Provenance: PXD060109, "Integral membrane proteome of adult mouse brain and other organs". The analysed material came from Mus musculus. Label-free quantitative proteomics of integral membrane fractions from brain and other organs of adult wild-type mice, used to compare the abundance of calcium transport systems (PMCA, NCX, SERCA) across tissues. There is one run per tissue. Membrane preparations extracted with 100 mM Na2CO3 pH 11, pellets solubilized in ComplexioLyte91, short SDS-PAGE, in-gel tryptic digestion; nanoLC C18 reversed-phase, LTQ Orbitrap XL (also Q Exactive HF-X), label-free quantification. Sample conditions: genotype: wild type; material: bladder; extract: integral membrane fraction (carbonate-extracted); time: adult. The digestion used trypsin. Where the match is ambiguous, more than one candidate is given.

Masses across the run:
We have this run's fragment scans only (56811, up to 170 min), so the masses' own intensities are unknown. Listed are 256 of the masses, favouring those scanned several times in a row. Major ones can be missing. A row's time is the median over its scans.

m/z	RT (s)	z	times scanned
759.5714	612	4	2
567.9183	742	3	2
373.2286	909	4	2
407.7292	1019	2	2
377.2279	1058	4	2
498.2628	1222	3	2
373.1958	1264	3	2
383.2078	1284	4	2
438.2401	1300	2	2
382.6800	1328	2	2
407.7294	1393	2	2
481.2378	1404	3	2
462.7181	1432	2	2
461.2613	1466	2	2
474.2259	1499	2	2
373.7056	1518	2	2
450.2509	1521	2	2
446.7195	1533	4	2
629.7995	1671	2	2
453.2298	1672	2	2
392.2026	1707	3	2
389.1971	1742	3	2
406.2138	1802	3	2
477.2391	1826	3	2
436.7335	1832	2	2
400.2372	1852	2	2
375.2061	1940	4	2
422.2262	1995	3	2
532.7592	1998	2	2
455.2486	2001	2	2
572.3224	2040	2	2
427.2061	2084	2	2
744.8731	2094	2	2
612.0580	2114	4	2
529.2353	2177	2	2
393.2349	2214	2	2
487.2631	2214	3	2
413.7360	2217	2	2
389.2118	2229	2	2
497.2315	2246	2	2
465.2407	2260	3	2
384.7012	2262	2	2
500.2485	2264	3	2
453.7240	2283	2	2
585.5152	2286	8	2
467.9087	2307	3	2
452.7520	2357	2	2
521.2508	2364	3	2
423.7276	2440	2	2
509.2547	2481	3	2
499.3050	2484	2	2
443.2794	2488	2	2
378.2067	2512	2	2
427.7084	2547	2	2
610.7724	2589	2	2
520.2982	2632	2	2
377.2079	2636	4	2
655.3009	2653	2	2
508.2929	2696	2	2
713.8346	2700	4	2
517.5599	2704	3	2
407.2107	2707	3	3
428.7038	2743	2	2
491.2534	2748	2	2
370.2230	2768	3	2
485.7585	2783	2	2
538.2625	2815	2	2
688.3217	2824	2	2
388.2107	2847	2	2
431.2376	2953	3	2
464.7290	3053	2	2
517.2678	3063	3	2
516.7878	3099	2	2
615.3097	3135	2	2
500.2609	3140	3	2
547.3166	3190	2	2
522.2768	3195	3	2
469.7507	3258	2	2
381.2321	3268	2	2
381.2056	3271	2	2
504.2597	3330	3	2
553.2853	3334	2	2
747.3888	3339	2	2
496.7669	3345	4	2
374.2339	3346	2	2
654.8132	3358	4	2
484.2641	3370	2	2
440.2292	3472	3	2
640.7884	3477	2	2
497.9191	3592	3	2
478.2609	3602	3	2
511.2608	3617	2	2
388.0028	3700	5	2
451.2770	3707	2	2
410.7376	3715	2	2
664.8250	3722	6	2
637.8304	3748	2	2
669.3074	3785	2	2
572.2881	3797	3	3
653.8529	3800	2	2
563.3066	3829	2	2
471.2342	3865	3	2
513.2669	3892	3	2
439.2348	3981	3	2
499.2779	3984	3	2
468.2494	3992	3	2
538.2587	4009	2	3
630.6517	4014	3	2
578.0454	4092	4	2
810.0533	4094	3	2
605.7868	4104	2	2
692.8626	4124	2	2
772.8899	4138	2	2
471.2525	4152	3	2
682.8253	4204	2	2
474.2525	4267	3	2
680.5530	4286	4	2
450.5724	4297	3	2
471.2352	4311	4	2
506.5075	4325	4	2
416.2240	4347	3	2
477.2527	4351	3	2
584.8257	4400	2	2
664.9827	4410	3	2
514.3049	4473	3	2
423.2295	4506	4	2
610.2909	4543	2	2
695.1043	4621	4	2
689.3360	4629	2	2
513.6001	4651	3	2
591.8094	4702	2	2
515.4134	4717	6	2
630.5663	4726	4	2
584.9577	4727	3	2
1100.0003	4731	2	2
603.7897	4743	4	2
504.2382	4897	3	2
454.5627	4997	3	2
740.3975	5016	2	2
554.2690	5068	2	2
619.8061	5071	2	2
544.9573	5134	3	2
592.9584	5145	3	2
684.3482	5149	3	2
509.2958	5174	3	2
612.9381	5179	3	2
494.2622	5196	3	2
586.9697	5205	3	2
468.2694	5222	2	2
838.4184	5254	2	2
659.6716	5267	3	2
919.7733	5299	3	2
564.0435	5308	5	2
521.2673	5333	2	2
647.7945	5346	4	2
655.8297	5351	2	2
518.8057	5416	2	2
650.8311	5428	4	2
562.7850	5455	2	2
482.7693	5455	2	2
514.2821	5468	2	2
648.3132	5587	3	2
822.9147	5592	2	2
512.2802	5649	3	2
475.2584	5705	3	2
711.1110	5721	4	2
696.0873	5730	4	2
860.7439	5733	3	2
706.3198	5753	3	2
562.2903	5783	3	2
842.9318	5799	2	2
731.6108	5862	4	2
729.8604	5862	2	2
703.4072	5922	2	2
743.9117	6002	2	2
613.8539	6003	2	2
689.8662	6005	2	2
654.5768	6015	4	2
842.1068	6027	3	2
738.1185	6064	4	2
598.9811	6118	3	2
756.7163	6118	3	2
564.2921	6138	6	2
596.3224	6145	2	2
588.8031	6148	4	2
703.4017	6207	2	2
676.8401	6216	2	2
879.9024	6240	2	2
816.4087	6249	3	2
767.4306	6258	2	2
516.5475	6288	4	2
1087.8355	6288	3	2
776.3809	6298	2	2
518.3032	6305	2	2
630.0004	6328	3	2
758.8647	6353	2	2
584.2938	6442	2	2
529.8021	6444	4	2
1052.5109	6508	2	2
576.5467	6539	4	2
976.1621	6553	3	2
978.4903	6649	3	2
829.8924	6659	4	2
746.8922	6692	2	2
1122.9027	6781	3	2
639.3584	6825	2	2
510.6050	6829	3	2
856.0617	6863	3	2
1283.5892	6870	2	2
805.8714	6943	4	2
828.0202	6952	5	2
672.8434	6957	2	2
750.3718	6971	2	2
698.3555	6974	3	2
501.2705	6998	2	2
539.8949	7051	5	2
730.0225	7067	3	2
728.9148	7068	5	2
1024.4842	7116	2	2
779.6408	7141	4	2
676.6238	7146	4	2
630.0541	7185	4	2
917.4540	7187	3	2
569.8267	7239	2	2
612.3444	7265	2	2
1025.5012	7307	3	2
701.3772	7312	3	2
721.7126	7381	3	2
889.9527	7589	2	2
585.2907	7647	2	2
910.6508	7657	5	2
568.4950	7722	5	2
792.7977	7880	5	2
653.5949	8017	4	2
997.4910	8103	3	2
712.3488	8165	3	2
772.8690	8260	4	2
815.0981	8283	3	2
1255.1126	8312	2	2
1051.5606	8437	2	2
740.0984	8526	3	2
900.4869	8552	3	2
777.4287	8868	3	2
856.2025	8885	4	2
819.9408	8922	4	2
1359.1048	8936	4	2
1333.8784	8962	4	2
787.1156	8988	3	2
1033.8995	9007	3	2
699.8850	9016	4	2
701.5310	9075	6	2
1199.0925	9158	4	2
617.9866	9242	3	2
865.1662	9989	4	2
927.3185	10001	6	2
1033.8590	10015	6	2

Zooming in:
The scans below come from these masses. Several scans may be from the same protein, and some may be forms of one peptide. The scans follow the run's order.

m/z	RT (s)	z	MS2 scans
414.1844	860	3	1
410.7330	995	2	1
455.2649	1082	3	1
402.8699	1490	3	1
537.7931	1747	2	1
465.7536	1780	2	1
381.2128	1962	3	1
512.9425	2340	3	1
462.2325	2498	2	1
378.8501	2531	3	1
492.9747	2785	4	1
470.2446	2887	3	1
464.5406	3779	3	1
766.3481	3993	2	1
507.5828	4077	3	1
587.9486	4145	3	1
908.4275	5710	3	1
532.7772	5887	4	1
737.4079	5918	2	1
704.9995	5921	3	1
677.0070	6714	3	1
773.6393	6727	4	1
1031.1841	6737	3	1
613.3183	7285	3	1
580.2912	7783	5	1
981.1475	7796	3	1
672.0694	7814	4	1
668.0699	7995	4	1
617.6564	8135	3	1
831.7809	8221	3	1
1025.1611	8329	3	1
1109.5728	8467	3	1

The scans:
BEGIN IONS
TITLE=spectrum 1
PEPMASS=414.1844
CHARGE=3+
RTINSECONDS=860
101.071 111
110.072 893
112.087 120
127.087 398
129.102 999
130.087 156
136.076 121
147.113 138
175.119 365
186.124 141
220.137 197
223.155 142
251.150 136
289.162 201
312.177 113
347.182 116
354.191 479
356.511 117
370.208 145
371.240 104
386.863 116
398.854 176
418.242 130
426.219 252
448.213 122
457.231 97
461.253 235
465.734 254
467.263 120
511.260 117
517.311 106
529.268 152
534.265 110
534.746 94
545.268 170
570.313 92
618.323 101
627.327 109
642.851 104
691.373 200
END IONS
Marked peaks: 175.119 (y1), 289.162 (y2), 426.219 (y3), 251.150 (b2), 223.155 (a2), 110.072 (imm(H)), 112.087 (imm(R-NH3))
Candidate sequences:
#1 HLC[+47.9847]RPC[+57.0215]HNR: 25%

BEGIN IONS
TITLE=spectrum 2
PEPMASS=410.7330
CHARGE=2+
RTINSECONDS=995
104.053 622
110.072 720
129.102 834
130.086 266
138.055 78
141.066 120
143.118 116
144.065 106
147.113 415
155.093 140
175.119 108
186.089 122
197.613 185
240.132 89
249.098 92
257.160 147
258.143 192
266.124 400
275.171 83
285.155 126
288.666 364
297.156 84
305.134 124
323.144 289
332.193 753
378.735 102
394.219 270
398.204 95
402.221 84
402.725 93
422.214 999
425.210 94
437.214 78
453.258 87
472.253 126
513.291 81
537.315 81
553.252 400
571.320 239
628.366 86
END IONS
Marked peaks: 147.113 (y1), 129.102 (y1-H2O), 130.086 (y1-NH3), 258.143 (y2-H2O), 628.366 (y6-CH4SO), 378.735 (precursor-CH4SO^2), 402.221 (precursor-NH3^2), 104.053 (imm(M))
Candidate sequences:
#1 KGM[+15.9949]LVEK: 60%

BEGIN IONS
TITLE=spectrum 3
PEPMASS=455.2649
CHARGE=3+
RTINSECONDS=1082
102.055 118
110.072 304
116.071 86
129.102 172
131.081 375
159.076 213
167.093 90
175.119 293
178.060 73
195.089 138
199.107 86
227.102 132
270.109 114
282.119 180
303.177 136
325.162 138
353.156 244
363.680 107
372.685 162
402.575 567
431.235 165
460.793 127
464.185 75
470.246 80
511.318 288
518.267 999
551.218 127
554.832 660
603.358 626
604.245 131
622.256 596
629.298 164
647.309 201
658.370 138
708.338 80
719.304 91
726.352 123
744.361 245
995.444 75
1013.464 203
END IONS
Marked peaks: none
Candidate sequences: unidentified
Some peaks fit a peptide that may have been co-isolated: ASGHPGDPESQQR, 3+, precursor 455.88. Ions: 159.076 (b2), 175.119 (y1), 303.177 (y2), 353.156 (b4), 431.235 (y3), 518.267 (y4), 622.256 (b7), 647.309 (y5), 744.361 (y6), 1013.464 (y9)

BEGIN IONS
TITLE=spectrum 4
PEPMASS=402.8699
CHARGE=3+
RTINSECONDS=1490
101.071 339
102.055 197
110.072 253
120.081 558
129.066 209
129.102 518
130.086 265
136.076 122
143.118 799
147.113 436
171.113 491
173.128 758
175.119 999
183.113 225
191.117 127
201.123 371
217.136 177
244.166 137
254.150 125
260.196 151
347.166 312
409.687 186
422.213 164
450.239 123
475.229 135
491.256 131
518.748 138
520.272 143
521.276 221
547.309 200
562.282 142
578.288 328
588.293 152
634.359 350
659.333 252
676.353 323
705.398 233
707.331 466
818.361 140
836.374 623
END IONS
Marked peaks: none
Candidate sequences: no peptide assigned

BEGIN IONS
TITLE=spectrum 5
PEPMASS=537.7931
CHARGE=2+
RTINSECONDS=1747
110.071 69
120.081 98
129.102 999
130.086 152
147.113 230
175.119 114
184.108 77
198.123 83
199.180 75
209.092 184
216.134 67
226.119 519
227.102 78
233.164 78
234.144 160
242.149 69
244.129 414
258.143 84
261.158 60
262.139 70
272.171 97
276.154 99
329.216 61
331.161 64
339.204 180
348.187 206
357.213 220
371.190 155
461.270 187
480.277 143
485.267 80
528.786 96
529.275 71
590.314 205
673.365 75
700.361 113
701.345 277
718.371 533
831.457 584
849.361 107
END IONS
Marked peaks: 147.113 (y1), 234.144 (y2), 348.187 (y3), 461.270 (y4), 590.314 (y5), 718.371 (y6), 831.457 (y7), 480.277 (y8^2), 244.129 (b2), 357.213 (b3), 485.267 (b4), 129.102 (y1-H2O), 130.086 (y1-NH3), 331.161 (y3-NH3), 700.361 (y6-H2O), 701.345 (y6-NH3), 226.119 (b2-H2O), 227.102 (b2-NH3), 339.204 (b3-H2O), 216.134 (a2), 329.216 (a3), 528.786 (precursor-H2O^2), 529.275 (precursor-NH3^2), 242.149 (internal IQ), 371.190 (internal IQE)
Candidate sequences:
#1 DKIQEINSK: 99%

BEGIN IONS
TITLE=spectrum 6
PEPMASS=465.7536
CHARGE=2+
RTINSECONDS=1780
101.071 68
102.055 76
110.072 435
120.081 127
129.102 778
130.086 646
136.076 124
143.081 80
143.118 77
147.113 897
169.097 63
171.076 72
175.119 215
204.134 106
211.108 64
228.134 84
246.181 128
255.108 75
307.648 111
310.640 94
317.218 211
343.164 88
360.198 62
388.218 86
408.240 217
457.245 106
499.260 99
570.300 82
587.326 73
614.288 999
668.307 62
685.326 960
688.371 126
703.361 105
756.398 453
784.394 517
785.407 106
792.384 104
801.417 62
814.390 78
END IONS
Marked peaks: 147.113 (y1), 246.181 (y2), 317.218 (y3), 408.240 (y7^2), 499.260 (b4), 614.288 (b5), 307.648 (b5^2), 685.326 (b6), 343.164 (b6^2), 784.394 (b7), 129.102 (y1-H2O), 130.086 (y1-NH3), 255.108 (b2-NH3), 756.398 (a7), 457.245 (precursor-NH3^2), 228.134 (internal LN)
Candidate sequences:
#1 DRLNDAVK: 99%

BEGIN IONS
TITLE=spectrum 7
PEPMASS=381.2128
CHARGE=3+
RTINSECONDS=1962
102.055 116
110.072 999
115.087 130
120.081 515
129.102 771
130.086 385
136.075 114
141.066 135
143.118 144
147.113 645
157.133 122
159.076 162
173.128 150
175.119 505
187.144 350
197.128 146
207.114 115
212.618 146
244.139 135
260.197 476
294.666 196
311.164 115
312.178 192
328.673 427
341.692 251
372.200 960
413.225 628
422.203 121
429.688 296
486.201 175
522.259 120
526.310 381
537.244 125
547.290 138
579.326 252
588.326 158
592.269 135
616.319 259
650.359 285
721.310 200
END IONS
Marked peaks: 175.119 (y1), 312.178 (y2), 413.225 (y3), 207.114 (y3^2), 526.310 (y4), 244.139 (b2), 372.200 (b3), 616.319 (b5), 588.326 (a5), 110.072 (imm(H)), 120.081 (imm(F))
Candidate sequences:
#1 SRQPFLTHR: 99%

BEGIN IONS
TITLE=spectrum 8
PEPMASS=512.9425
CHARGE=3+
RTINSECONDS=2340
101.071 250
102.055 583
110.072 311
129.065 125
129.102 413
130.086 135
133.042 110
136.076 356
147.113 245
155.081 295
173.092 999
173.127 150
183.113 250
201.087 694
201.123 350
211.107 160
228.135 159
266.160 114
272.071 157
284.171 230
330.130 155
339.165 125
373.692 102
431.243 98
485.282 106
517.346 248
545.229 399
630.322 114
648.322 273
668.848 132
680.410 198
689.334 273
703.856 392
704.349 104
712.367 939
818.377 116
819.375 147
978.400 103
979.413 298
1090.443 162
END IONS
Marked peaks: 147.113 (y1), 517.346 (y4), 680.410 (y5), 668.848 (y10^2), 712.367 (y11^2), 201.123 (b2), 129.102 (y1-H2O), 130.086 (y1-NH3), 703.856 (y11-NH3^2), 183.113 (b2-H2O), 173.127 (a2), 101.071 (imm(Q)), 102.055 (imm(E)), 136.076 (imm(Y))
Candidate sequences:
#1 LSERENQYTLRK: 90%

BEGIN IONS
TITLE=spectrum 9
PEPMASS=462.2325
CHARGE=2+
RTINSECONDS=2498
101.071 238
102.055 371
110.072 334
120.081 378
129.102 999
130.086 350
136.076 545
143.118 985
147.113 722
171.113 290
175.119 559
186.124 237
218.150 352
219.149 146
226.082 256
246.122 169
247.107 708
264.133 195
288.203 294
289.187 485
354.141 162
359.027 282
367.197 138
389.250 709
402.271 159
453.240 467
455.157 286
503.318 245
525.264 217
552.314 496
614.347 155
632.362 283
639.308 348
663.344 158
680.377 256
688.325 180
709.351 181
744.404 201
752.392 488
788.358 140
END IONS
Marked peaks: 175.119 (y1), 288.203 (y2), 389.250 (y3), 552.314 (y4), 680.377 (y5), 663.344 (y5-NH3), 226.082 (b2-H2O), 354.141 (b3-H2O), 102.055 (a1), 101.071 (imm(Q)), 136.076 (imm(Y))
Candidate sequences:
#1 ENQYTLR: 99%

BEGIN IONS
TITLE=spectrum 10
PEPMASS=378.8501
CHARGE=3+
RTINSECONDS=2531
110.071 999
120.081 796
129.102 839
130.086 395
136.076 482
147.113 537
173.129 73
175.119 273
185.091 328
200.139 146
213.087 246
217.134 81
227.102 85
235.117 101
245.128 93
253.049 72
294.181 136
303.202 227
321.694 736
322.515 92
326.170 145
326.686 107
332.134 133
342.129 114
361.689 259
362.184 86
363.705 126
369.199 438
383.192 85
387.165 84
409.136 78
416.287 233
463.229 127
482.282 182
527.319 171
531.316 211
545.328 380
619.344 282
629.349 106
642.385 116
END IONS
Marked peaks: 175.119 (y1), 369.199 (y3), 482.282 (y4), 629.349 (y5), 363.705 (y6^2), 409.136 (b3), 253.049 (a2), 110.071 (imm(H)), 120.081 (imm(F))
Candidate sequences:
#1 C[+47.9847]EKPFLGHR: 70%

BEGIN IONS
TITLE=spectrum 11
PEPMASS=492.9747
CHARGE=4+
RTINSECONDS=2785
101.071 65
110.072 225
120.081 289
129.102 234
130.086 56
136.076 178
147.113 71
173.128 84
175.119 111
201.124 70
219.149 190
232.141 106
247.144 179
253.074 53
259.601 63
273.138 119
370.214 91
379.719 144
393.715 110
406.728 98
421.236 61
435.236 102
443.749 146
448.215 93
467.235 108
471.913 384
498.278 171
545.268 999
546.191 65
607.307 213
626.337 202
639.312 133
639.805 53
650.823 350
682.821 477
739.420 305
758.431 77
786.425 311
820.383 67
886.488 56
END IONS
Marked peaks: 147.113 (y1), 546.191 (b5), 129.102 (y1-H2O), 130.086 (y1-NH3), 253.074 (a2), 101.071 (imm(Q)), 110.072 (imm(H)), 136.076 (imm(Y))
Candidate sequences:
#1 C[+39.9949]HAGHLNGVYHQGGTYSK: 35%

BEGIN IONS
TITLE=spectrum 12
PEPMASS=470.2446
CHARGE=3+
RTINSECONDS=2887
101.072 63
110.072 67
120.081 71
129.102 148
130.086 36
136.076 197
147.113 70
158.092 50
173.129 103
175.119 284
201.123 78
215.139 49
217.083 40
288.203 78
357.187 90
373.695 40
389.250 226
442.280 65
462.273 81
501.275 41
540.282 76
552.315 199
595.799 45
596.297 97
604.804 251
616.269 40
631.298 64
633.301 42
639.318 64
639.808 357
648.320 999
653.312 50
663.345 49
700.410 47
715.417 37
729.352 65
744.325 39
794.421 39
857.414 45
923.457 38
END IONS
Against scan 8, the neutral mass is about 128.09 Da lighter. Shared peaks include scan 8's b2. Shifted by that mass, divided by the ion's charge: scan 8's y4 to 389.250 (y3 here), y5 to 552.315 (y4 here), y10^2 to 604.804 (y9^2 here), y11^2 to 648.320 (y10^2 here).
Marked peaks: 175.119 (y1), 288.203 (y2), 389.250 (y3), 552.315 (y4), 794.421 (y6), 923.457 (y7), 540.282 (y8^2), 604.804 (y9^2), 648.320 (y10^2), 201.123 (b2), 729.352 (b6), 857.414 (b7), 158.092 (y1-NH3), 663.345 (y5-NH3), 595.799 (y9-H2O^2), 596.297 (y9-NH3^2), 639.318 (y10-H2O^2), 639.808 (y10-NH3^2), 173.129 (a2), 215.139 (internal TL), 217.083 (internal SE), 101.072 (imm(Q)), 136.076 (imm(Y))
Candidate sequences:
#1 LSERENQYTLR: 99%

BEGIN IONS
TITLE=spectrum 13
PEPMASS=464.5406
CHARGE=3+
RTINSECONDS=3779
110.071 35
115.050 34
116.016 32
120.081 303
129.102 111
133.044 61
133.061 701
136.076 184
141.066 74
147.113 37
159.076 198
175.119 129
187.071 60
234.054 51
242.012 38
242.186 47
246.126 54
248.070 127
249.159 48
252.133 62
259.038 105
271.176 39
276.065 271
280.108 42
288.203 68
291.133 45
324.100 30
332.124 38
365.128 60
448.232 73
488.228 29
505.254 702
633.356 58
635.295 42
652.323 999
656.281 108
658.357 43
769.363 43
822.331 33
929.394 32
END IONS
Marked peaks: 147.113 (y1), 656.281 (y5), 769.363 (y6), 929.394 (y7), 187.071 (b2), 129.102 (y1-H2O), 159.076 (a2), 110.071 (imm(H)), 133.044 (imm(C(cam))), 136.076 (imm(Y))
Candidate sequences:
#1 GELYC[+57.0215]LPC[+57.0215]HDK: 90%

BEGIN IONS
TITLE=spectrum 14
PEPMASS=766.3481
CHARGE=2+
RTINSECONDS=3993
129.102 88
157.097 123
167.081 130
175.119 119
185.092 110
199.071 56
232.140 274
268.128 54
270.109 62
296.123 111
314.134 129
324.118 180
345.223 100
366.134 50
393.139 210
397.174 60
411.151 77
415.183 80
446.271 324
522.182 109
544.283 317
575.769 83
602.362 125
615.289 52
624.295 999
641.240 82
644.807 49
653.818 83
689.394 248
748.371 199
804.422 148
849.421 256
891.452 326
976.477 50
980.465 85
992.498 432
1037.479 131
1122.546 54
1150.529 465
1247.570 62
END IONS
Marked peaks: 175.119 (y1), 232.140 (y2), 345.223 (y3), 446.271 (y4), 602.362 (y6), 689.394 (y7), 804.422 (y8), 891.452 (y9), 992.498 (y10), 324.118 (b3), 411.151 (b4), 641.240 (b6), 644.807 (y13-NH3^2), 393.139 (b4-H2O), 522.182 (b5-H2O), 199.071 (a2), 296.123 (a3), 129.102 (internal GV-CO), 157.097 (internal GV), 167.081 (internal PS-H2O), 185.092 (internal PS), 314.134 (internal PSE), 415.183 (internal PSET)
Candidate sequences:
#1 [-17.0265]-QDPSETSDSGVTLGR: 99%

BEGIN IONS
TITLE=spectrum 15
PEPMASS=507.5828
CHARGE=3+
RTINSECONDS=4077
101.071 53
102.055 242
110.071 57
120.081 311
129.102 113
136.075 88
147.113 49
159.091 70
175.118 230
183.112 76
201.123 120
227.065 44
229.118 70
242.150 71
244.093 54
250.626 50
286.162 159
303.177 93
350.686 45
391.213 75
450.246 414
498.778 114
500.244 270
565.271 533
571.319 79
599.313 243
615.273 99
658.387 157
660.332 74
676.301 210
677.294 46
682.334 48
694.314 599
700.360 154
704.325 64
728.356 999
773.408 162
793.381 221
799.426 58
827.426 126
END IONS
Marked peaks: 175.118 (y1), 303.177 (y2), 450.246 (y3), 565.271 (y4), 694.314 (y5), 793.381 (y6), 704.325 (y11^2), 229.118 (b2), 500.244 (b4), 250.626 (b4^2), 599.313 (b5), 728.356 (b6), 827.426 (b7), 676.301 (y5-H2O), 677.294 (y5-NH3), 201.123 (a2), 571.319 (a5), 700.360 (a6), 799.426 (a7), 101.071 (imm(Q)), 102.055 (imm(E)), 120.081 (imm(F))
Candidate sequences:
#1 LDRDVEVEDFQR: 99%

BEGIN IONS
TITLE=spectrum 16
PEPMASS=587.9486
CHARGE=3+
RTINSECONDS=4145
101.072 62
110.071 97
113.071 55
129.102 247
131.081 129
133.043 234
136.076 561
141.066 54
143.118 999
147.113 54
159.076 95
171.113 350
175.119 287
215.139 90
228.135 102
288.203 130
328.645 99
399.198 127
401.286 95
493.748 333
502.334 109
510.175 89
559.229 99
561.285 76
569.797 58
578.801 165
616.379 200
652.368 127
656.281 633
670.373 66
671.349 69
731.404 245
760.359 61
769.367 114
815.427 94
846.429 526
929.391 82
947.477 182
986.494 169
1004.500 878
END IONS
Relative to scan 13, this peptide measures about 370.22 Da heavier. Shared peaks include scan 13's y1, y5, y6 and y7.
Marked peaks: 147.113 (y1), 399.198 (y3), 559.229 (y4), 656.281 (y5), 328.645 (y5^2), 769.367 (y6), 929.391 (y7), 760.359 (y12^2), 670.373 (b6), 129.102 (y1-H2O), 652.368 (b6-H2O), 815.427 (b7-H2O), 215.139 (a2), 510.175 (internal PC[+57.0215]HD), 110.071 (imm(H)), 133.043 (imm(C(cam))), 136.076 (imm(Y))
Candidate sequences:
#1 ELKGELYC[+57.0215]LPC[+57.0215]HDK: 99%

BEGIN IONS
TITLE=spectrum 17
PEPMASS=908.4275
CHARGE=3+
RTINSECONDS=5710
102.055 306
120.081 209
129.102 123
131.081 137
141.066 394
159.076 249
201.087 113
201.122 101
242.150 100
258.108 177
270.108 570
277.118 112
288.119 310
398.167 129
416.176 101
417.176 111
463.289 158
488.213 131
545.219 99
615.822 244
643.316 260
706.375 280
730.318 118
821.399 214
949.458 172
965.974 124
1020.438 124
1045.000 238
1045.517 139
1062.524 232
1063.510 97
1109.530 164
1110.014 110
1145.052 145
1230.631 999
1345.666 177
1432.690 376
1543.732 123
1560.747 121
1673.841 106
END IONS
Marked peaks: 463.289 (y4), 706.375 (y7), 821.399 (y8), 949.458 (y9), 1062.524 (y10), 1230.631 (y12), 615.822 (y12^2), 1345.666 (y13), 1432.690 (y14), 1560.747 (y15), 1673.841 (y16), 965.974 (y19^2), 1045.000 (y21^2), 1109.530 (y22^2), 1145.052 (y23^2), 159.076 (b2), 288.119 (b3), 129.102 (y1-H2O), 1045.517 (y10-NH3), 1543.732 (y15-NH3), 141.066 (b2-H2O), 270.108 (b3-H2O), 417.176 (b4-H2O), 488.213 (b5-H2O), 131.081 (a2), 201.087 (internal AE), 242.150 (internal LQ), 258.108 (internal ADA), 277.118 (internal EF), 102.055 (imm(E)), 120.081 (imm(F))
Candidate sequences:
#1 GTEFAESADAALQSDPALQDAGDTSKK: 99%

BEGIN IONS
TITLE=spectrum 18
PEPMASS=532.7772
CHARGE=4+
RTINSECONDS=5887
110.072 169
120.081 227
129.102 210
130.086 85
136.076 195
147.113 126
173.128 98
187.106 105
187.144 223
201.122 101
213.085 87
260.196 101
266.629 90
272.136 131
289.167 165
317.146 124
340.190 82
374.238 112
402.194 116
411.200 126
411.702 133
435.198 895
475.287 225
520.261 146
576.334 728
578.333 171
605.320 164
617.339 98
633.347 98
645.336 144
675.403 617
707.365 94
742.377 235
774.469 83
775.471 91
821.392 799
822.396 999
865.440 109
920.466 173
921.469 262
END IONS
Marked peaks: 147.113 (y1), 633.347 (y6), 865.440 (y8), 272.136 (b2), 435.198 (b3), 266.629 (b4^2), 645.336 (b5), 742.377 (b6), 129.102 (y1-H2O), 130.086 (y1-NH3), 920.466 (y17-NH3^2), 617.339 (a5), 110.072 (imm(H)), 136.076 (imm(Y))
Candidate sequences:
#1 RDYPLPDVAHVTMLSASQK: 90%
Looks chimeric with: FRGPFTDVVTTNLK, 3+, precursor 532.29. Ions: 260.196 (y2), 374.238 (y3), 475.287 (y4), 576.334 (y5), 605.320 (b5), 675.403 (y6), 774.469 (y7), 821.392 (b7)

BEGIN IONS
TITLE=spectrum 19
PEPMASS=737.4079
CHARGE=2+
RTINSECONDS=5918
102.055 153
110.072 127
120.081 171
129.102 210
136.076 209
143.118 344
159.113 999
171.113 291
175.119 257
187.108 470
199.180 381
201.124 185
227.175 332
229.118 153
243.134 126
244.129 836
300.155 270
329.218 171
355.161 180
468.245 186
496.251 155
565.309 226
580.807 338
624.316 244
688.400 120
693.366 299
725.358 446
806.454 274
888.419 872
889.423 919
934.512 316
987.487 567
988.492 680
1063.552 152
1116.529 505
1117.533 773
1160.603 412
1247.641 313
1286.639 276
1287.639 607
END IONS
Marked peaks: 175.119 (y1), 565.309 (y4), 693.366 (y5), 806.454 (y6), 934.512 (y7), 1063.552 (y8), 1160.603 (y9), 580.807 (y9^2), 1247.641 (y10), 624.316 (y10^2), 227.175 (b2), 199.180 (a2), 355.161 (internal PEQ), 468.245 (internal PEQL), 102.055 (imm(E)), 136.076 (imm(Y))
Candidate sequences:
#1 LLSPEQLQYLNR: 99%
Looks chimeric with: SVGLEVYTQSFSR, 2+, precursor 736.87. Ions: 187.108 (b2), 244.129 (b3), 496.251 (y4), 725.358 (y6), 888.419 (y7), 987.487 (y8), 1116.529 (y9), 1286.639 (y11)

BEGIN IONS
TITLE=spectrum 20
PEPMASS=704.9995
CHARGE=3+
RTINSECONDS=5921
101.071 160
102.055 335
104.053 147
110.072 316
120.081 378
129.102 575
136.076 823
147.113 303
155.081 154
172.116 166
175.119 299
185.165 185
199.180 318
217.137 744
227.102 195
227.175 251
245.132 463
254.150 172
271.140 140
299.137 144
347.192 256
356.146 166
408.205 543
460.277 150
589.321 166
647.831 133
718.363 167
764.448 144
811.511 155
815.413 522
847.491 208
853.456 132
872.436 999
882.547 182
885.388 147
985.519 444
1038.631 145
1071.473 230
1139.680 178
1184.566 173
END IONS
Marked peaks: 147.113 (y1), 347.192 (y3), 460.277 (y4), 589.321 (y5), 718.363 (y6), 815.413 (y7), 872.436 (y8), 985.519 (y9), 245.132 (b2), 129.102 (y1-H2O), 217.137 (a2), 155.081 (internal GP), 227.102 (internal PE), 356.146 (internal PEE), 101.071 (imm(Q)), 102.055 (imm(E)), 104.053 (imm(M)), 136.076 (imm(Y))
Candidate sequences:
#1 MLYYGENQELGPEEIAEK: 99%

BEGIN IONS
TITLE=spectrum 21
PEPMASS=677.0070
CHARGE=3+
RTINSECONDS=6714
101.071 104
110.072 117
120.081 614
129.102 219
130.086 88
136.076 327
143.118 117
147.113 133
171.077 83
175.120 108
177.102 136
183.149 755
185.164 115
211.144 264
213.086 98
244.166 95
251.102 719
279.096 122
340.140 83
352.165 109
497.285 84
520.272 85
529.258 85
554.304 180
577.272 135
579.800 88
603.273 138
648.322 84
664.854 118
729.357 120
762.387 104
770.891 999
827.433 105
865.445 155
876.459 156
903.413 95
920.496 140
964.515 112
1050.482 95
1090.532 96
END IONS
Marked peaks: 147.113 (y1), 520.272 (y5), 865.445 (y8), 964.515 (y9), 579.800 (y10^2), 664.854 (y12^2), 770.891 (y14^2), 827.433 (y15^2), 279.096 (b2), 129.102 (y1-H2O), 130.086 (y1-NH3), 251.102 (a2), 183.149 (internal PL-CO), 211.144 (internal PL), 213.086 (internal PD), 577.272 (internal PDVAH[+57.0215]), 101.071 (imm(Q)), 110.072 (imm(H)), 136.076 (imm(Y))
Candidate sequences:
#1 DYPLPDVAH[+57.0215]VTMLSASQK: 90%

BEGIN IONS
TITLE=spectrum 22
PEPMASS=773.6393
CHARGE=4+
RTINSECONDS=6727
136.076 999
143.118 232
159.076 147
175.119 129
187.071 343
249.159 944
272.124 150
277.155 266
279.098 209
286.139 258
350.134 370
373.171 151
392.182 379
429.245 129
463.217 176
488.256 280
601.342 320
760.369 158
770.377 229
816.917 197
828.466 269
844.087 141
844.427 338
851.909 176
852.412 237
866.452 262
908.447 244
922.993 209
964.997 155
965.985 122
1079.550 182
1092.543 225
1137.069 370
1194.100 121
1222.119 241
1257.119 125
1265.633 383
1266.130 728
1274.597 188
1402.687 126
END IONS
Marked peaks: 175.119 (y1), 488.256 (y4), 601.342 (y5), 828.466 (y7), 1274.597 (y11), 1402.687 (y12), 770.377 (y13^2), 851.909 (y14^2), 908.447 (y15^2), 964.997 (y16^2), 1079.550 (y18^2), 1137.069 (y19^2), 1222.119 (y21^2), 1265.633 (y22^2), 844.087 (y22^3), 277.155 (b2), 392.182 (b3), 463.217 (b4), 1257.119 (y22-NH3^2), 249.159 (a2), 159.076 (internal DA-CO), 187.071 (internal DA), 279.098 (internal YD), 286.139 (internal DAV), 350.134 (internal YDA), 373.171 (internal KDE), 136.076 (imm(Y)), 844.427 (y22^3 13C), 852.412 (y14^2 13C), 1266.130 (y22^2 13C)
Candidate sequences:
#1 IYDAVSGIDTQIIYHKDESDNLLNQAR: 99%

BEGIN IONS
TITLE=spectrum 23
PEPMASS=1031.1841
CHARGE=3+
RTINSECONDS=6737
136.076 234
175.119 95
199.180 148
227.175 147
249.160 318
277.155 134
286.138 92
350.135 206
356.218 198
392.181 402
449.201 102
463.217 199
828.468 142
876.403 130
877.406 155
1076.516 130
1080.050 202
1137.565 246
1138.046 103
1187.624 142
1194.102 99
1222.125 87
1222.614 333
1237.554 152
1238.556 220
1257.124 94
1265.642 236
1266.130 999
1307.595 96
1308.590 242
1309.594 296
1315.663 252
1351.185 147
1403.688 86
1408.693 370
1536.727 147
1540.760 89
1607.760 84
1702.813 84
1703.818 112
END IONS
The same neutral mass as scan 22, at another charge and at about the same time. Recurring here: that scan's b2, b3, b4, y1, y7, y21^2 and y22^2.
Marked peaks: 175.119 (y1), 828.468 (y7), 1702.813 (y14), 1222.125 (y21^2), 1265.642 (y22^2), 277.155 (b2), 392.181 (b3), 463.217 (b4), 1257.124 (y22-NH3^2), 249.160 (a2), 286.138 (internal DAV), 350.135 (internal YDA), 449.201 (internal YDAV), 136.076 (imm(Y)), 1703.818 (y14 13C)
Candidate sequences:
#1 IYDAVSGIDTQIIYHKDESDNLLNQAR: 90%

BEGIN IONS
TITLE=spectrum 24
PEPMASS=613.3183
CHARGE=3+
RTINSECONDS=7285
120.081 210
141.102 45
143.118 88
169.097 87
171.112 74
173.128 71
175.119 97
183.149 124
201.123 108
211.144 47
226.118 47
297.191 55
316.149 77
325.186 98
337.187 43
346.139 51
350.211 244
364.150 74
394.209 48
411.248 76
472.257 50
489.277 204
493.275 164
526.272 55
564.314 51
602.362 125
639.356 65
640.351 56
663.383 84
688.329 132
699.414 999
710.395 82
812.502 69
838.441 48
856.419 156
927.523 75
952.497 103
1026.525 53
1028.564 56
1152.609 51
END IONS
Marked peaks: 175.119 (y1), 411.248 (y3), 526.272 (y4), 639.356 (y5), 710.395 (y6), 838.441 (y7), 952.497 (y8), 1152.609 (y10), 201.123 (b2), 316.149 (b3), 173.128 (a2)
Candidate sequences:
#1 LSDLQESINQALDHVR: 99%
Looks chimeric with: VAPAPAGVFTDIPISNIR, 3+, precursor 613.34. Ions: 171.112 (b2), 489.277 (y4), 564.314 (b7), 602.362 (y5), 663.383 (b8), 699.414 (y6), 812.502 (y7), 927.523 (y8), 1026.525 (b11)

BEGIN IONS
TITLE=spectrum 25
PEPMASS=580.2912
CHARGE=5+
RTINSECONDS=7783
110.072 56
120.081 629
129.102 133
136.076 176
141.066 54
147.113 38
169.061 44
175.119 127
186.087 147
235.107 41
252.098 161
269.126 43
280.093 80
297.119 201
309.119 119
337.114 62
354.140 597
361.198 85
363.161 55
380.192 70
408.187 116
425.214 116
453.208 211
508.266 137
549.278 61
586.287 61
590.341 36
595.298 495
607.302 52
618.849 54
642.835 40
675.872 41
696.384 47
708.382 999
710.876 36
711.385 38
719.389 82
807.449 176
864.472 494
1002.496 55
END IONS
Marked peaks: 147.113 (y1), 590.341 (y10^2), 618.849 (y11^2), 675.872 (y12^2), 719.389 (y13^2), 129.102 (y1-H2O), 710.876 (y13-NH3^2), 110.072 (imm(H)), 120.081 (imm(F)), 136.076 (imm(Y))
Candidate sequences:
#1 NGYLHVFYDFGFSNGPVHLEDTLKK: 60%

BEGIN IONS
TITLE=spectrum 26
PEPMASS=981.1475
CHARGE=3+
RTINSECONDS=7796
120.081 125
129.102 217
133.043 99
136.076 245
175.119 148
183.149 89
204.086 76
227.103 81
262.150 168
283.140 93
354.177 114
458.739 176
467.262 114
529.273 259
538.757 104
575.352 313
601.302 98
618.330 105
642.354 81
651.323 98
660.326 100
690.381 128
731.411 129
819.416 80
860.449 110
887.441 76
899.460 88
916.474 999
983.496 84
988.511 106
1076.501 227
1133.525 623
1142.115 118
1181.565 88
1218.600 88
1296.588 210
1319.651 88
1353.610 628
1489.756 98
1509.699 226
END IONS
Marked peaks: 175.119 (y1), 262.150 (y2), 575.352 (y5), 690.381 (y6), 819.416 (y7), 916.474 (y8), 458.739 (y8^2), 1076.501 (y9), 538.757 (y9^2), 1133.525 (y10), 1296.588 (y11), 1353.610 (y12), 1509.699 (y14), 618.330 (b5), 731.411 (b6), 860.449 (b7), 988.511 (b8), 1218.600 (b10), 1319.651 (b11), 660.326 (b11^2), 1489.756 (b13), 899.460 (y8-NH3), 227.103 (b2-NH3), 601.302 (b5-NH3), 651.323 (b11-H2O^2), 120.081 (imm(F)), 133.043 (imm(C(cam))), 136.076 (imm(Y))
Candidate sequences:
#1 KDFNLLEQTETLGVGYGC[+57.0215]PEDSLISR: 99%

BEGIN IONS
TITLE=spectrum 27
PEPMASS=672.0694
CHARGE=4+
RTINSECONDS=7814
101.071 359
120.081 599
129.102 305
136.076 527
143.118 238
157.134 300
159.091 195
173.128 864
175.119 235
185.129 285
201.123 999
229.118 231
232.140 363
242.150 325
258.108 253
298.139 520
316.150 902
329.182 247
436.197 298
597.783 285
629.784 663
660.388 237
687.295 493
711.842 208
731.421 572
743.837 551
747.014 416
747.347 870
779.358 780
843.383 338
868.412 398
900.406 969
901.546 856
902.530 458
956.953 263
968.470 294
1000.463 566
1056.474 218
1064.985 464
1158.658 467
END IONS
Against scan 24, the neutral mass is about 847.32 Da heavier. Shared peaks include that scan's b2, b3 and y1.
Marked peaks: 175.119 (y1), 436.197 (y3), 629.784 (y10^2), 687.295 (y11^2), 743.837 (y12^2), 779.358 (y13^2), 843.383 (y14^2), 900.406 (y15^2), 956.953 (y16^2), 1000.463 (y17^2), 1064.985 (y18^2), 201.123 (b2), 316.150 (b3), 597.783 (y10-CH4SO^2), 711.842 (y12-CH4SO^2), 868.412 (y15-CH4SO^2), 968.470 (y17-CH4SO^2), 1056.474 (y18-NH3^2), 298.139 (b3-H2O), 173.128 (a2), 157.134 (internal AL-CO), 185.129 (internal AL), 229.118 (internal DL), 242.150 (internal LQ), 258.108 (internal QE), 101.071 (imm(Q))
Candidate sequences:
#1 LSDLQESINQALDHVRDAEDM[+15.9949]NR: 99%

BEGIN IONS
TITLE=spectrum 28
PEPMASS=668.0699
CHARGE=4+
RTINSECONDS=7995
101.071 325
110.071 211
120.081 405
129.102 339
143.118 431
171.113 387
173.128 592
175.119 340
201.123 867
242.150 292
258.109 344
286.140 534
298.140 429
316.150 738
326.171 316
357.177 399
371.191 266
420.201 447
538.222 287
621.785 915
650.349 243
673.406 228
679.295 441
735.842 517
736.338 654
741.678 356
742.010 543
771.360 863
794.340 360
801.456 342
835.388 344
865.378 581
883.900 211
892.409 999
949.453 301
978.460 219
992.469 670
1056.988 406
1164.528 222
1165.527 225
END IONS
Relative to scan 27, the neutral mass is about 16.00 Da lighter. The peaks in common include scan 27's b2, b3 and y1. Shifted by that mass, divided by the ion's charge: scan 27's y3 to 420.201, y10^2 to 621.785, y11^2 to 679.295, y12^2 to 735.842, y13^2 to 771.360.
Marked peaks: 175.119 (y1), 420.201 (y3), 621.785 (y10^2), 679.295 (y11^2), 735.842 (y12^2), 771.360 (y13^2), 835.388 (y14^2), 892.409 (y15^2), 992.469 (y17^2), 1056.988 (y18^2), 201.123 (b2), 316.150 (b3), 883.900 (y15-NH3^2), 298.140 (b3-H2O), 173.128 (a2), 242.150 (internal LQ), 258.109 (internal QE), 357.177 (internal DLQ), 371.191 (internal LQE), 101.071 (imm(Q)), 110.071 (imm(H)), 736.338 (y12^2 13C)
Candidate sequences:
#1 LSDLQESINQALDHVRDAEDMNR: 99%

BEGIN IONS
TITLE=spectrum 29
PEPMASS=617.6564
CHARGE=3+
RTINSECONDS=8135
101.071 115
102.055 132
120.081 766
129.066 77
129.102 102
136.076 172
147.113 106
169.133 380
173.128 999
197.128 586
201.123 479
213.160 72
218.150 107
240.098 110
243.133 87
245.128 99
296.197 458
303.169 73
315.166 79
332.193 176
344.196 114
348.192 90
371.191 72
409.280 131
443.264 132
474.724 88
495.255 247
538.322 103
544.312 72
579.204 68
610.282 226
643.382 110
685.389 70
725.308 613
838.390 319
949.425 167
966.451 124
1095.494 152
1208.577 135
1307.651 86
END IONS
Marked peaks: 147.113 (y1), 218.150 (y2), 332.193 (y3), 495.255 (y4), 610.282 (y5), 725.308 (y6), 838.390 (y7), 966.451 (y8), 1095.494 (y9), 1208.577 (y10), 1307.651 (y11), 201.123 (b2), 348.192 (b3), 544.312 (b5), 643.382 (b6), 129.102 (y1-H2O), 315.166 (y3-NH3), 949.425 (y8-NH3), 474.724 (y8-H2O^2), 173.128 (a2), 169.133 (internal PV-CO), 197.128 (internal PV), 213.160 (internal VL), 243.133 (internal LE), 245.128 (internal FP), 296.197 (internal PVV), 344.196 (internal FPV), 371.191 (internal LEQ), 409.280 (internal PVVL), 443.264 (internal FPVV), 538.322 (internal PVVLE), 101.071 (imm(Q)), 102.055 (imm(E)), 120.081 (imm(F)), 136.076 (imm(Y))
Candidate sequences:
#1 SLFPVVLEQLDDYNAK: 99%

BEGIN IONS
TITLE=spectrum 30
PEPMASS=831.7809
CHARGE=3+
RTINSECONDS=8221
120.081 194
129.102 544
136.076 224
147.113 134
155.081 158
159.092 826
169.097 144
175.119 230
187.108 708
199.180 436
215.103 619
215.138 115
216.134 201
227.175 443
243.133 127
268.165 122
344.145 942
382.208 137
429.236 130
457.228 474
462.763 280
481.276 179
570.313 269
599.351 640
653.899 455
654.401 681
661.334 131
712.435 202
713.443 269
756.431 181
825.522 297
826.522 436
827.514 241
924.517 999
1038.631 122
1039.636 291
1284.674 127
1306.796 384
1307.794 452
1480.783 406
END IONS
Marked peaks: 147.113 (y1), 756.431 (y6), 924.517 (y8), 462.763 (y8^2), 1480.783 (y13), 215.103 (b2), 344.145 (b3), 457.228 (b4), 570.313 (b5), 129.102 (y1-H2O), 215.138 (y4-NH3^2), 187.108 (a2), 429.236 (a4), 169.097 (internal PA), 216.134 (internal SK), 243.133 (internal EI), 120.081 (imm(F)), 136.076 (imm(Y)), 159.092 (imm(W))
Candidate sequences:
#1 DVEILLDSKPVSSWPAYFSIVK: 90%
Looks chimeric with: ILEPGLNVLIPVLDR, 2+, precursor 831.00. Ions: 175.119 (y1), 227.175 (b2), 599.351 (y5), 712.435 (y6), 825.522 (y7), 1038.631 (y9)

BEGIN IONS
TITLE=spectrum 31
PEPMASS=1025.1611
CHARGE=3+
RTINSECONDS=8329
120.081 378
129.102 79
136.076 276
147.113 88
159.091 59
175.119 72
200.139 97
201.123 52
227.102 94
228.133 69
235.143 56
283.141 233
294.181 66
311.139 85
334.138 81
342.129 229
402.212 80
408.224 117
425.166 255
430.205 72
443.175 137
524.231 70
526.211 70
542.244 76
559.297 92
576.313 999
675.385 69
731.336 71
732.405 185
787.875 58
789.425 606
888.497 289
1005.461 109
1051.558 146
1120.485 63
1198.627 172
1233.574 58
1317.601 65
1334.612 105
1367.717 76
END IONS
Marked peaks: 147.113 (y1), 294.181 (y2), 408.224 (y3), 576.313 (y5), 675.385 (y6), 732.405 (y7), 789.425 (y8), 888.497 (y9), 1051.558 (y10), 1198.627 (y11), 334.138 (b3), 1005.461 (b10), 1120.485 (b11), 1233.574 (b12), 1334.612 (b13), 129.102 (y1-H2O), 201.123 (internal SL), 227.102 (internal PE), 283.141 (internal PAN), 311.139 (internal FY), 342.129 (internal PED), 443.175 (internal TPED), 542.244 (internal PEDTV), 120.081 (imm(F)), 136.076 (imm(Y))
Candidate sequences:
#1 GEFAGDDSLLDLTPEDTVFYVGGVPANFK: 99%

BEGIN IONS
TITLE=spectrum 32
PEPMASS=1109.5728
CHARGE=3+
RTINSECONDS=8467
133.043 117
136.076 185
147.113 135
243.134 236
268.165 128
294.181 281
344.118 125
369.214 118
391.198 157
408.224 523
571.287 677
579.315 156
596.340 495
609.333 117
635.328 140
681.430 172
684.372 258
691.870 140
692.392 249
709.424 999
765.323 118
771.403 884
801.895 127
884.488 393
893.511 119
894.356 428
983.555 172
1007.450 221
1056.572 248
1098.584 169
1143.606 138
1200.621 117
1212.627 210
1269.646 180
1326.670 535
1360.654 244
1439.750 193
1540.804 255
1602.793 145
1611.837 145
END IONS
Marked peaks: 147.113 (y1), 294.181 (y2), 408.224 (y3), 571.287 (y4), 684.372 (y5), 771.403 (y6), 884.488 (y7), 983.555 (y8), 1098.584 (y9), 1212.627 (y10), 1326.670 (y11), 1439.750 (y12), 1540.804 (y13), 1611.837 (y14), 369.214 (b4), 596.340 (b6), 709.424 (b7), 893.511 (b9), 1056.572 (b10), 1143.606 (b11), 1200.621 (b12), 1360.654 (b13), 1602.793 (b15), 391.198 (y3-NH3), 579.315 (b6-NH3), 692.392 (b7-NH3), 681.430 (a7), 243.134 (internal LE), 344.118 (internal NND), 133.043 (imm(C(cam))), 136.076 (imm(Y))
Candidate sequences:
#1 LPASLNLPSYSGC[+57.0215]LELATLNNDVISLYNFK: 99%

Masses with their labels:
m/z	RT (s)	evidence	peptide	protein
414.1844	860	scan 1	HLC[+47.9847]RPC[+57.0215]HNR (only a guess)	Lims1 (or a close relative), if the peptide is right
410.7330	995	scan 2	KGM[+15.9949]LVEK (uncertain)	Lama4, if the peptide is right
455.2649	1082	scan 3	unlabelled	-
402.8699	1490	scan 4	unlabelled	-
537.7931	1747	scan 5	DKIQEINSK	Lama4
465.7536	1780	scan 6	DRLNDAVK	Lama4
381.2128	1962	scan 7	SRQPFLTHR	Lama4
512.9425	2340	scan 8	LSERENQYTLRK	Lama4
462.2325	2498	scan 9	ENQYTLR	Lama4
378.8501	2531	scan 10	C[+47.9847]EKPFLGHR (uncertain)	Lims1 (or a close relative), if the peptide is right
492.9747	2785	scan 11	C[+39.9949]HAGHLNGVYHQGGTYSK (only a guess)	Fgg, if the peptide is right
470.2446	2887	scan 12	LSERENQYTLR	Lama4
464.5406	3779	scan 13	GELYC[+57.0215]LPC[+57.0215]HDK	Lims1 (or a close relative)
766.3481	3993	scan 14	[-17.0265]-QDPSETSDSGVTLGR	Lama4
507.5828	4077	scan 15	LDRDVEVEDFQR	Lama4
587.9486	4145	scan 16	ELKGELYC[+57.0215]LPC[+57.0215]HDK	Lims1 (or a close relative)
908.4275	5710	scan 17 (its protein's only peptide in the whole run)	GTEFAESADAALQSDPALQDAGDTSKK	Gypc (rests on one peptide)
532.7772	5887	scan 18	RDYPLPDVAHVTMLSASQK	Cox4i1
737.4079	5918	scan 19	LLSPEQLQYLNR	Xpnpep2
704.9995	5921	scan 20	MLYYGENQELGPEEIAEK	Lama4
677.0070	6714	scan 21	DYPLPDVAH[+57.0215]VTMLSASQK	Cox4i1
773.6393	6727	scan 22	IYDAVSGIDTQIIYHKDESDNLLNQAR	Lama4
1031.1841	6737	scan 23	IYDAVSGIDTQIIYHKDESDNLLNQAR	Lama4
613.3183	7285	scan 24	LSDLQESINQALDHVR	Lama4
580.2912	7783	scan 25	NGYLHVFYDFGFSNGPVHLEDTLKK (uncertain)	Lama4, if the peptide is right
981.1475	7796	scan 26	KDFNLLEQTETLGVGYGC[+57.0215]PEDSLISR	Lama4
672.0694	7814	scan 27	LSDLQESINQALDHVRDAEDM[+15.9949]NR	Lama4
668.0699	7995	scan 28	LSDLQESINQALDHVRDAEDMNR	Lama4
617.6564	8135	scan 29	SLFPVVLEQLDDYNAK	Lama4
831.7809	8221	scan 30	DVEILLDSKPVSSWPAYFSIVK	Lama4
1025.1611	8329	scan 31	GEFAGDDSLLDLTPEDTVFYVGGVPANFK	Lama4
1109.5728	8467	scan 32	LPASLNLPSYSGC[+57.0215]LELATLNNDVISLYNFK	Lama4

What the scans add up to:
- Scans 5, 6, 7, 8, 9, 12, 14, 15, 20, 22, 23, 24, 26, 27, 28, 29, 30, 31 and 32: 17 peptides of Laminin subunit alpha-4 (Lama4, P97927). These scans cover residues 45-59, 318-329, 386-412, 425-433, 462-500, 644-670, 703-710, 909-930, 959-1017, 1205-1230 and 1374-1385 of its 1816 residues. Scans 2 and 25 may belong here too.
- Scans 13 and 16: 2 peptides of LIM and senescent cell antigen-like-containing domain protein 1 (Lims1, Q99JW4). These scans cover residues 174-187 of its 325 residues. Each could also come from a close relative. Scans 1 and 10 may belong here too.
- Scans 18 and 21: 2 peptides of Cytochrome c oxidase subunit 4 isoform 1, mitochondrial (Cox4i1, P19783). These scans cover residues 42-60 of its 169 residues.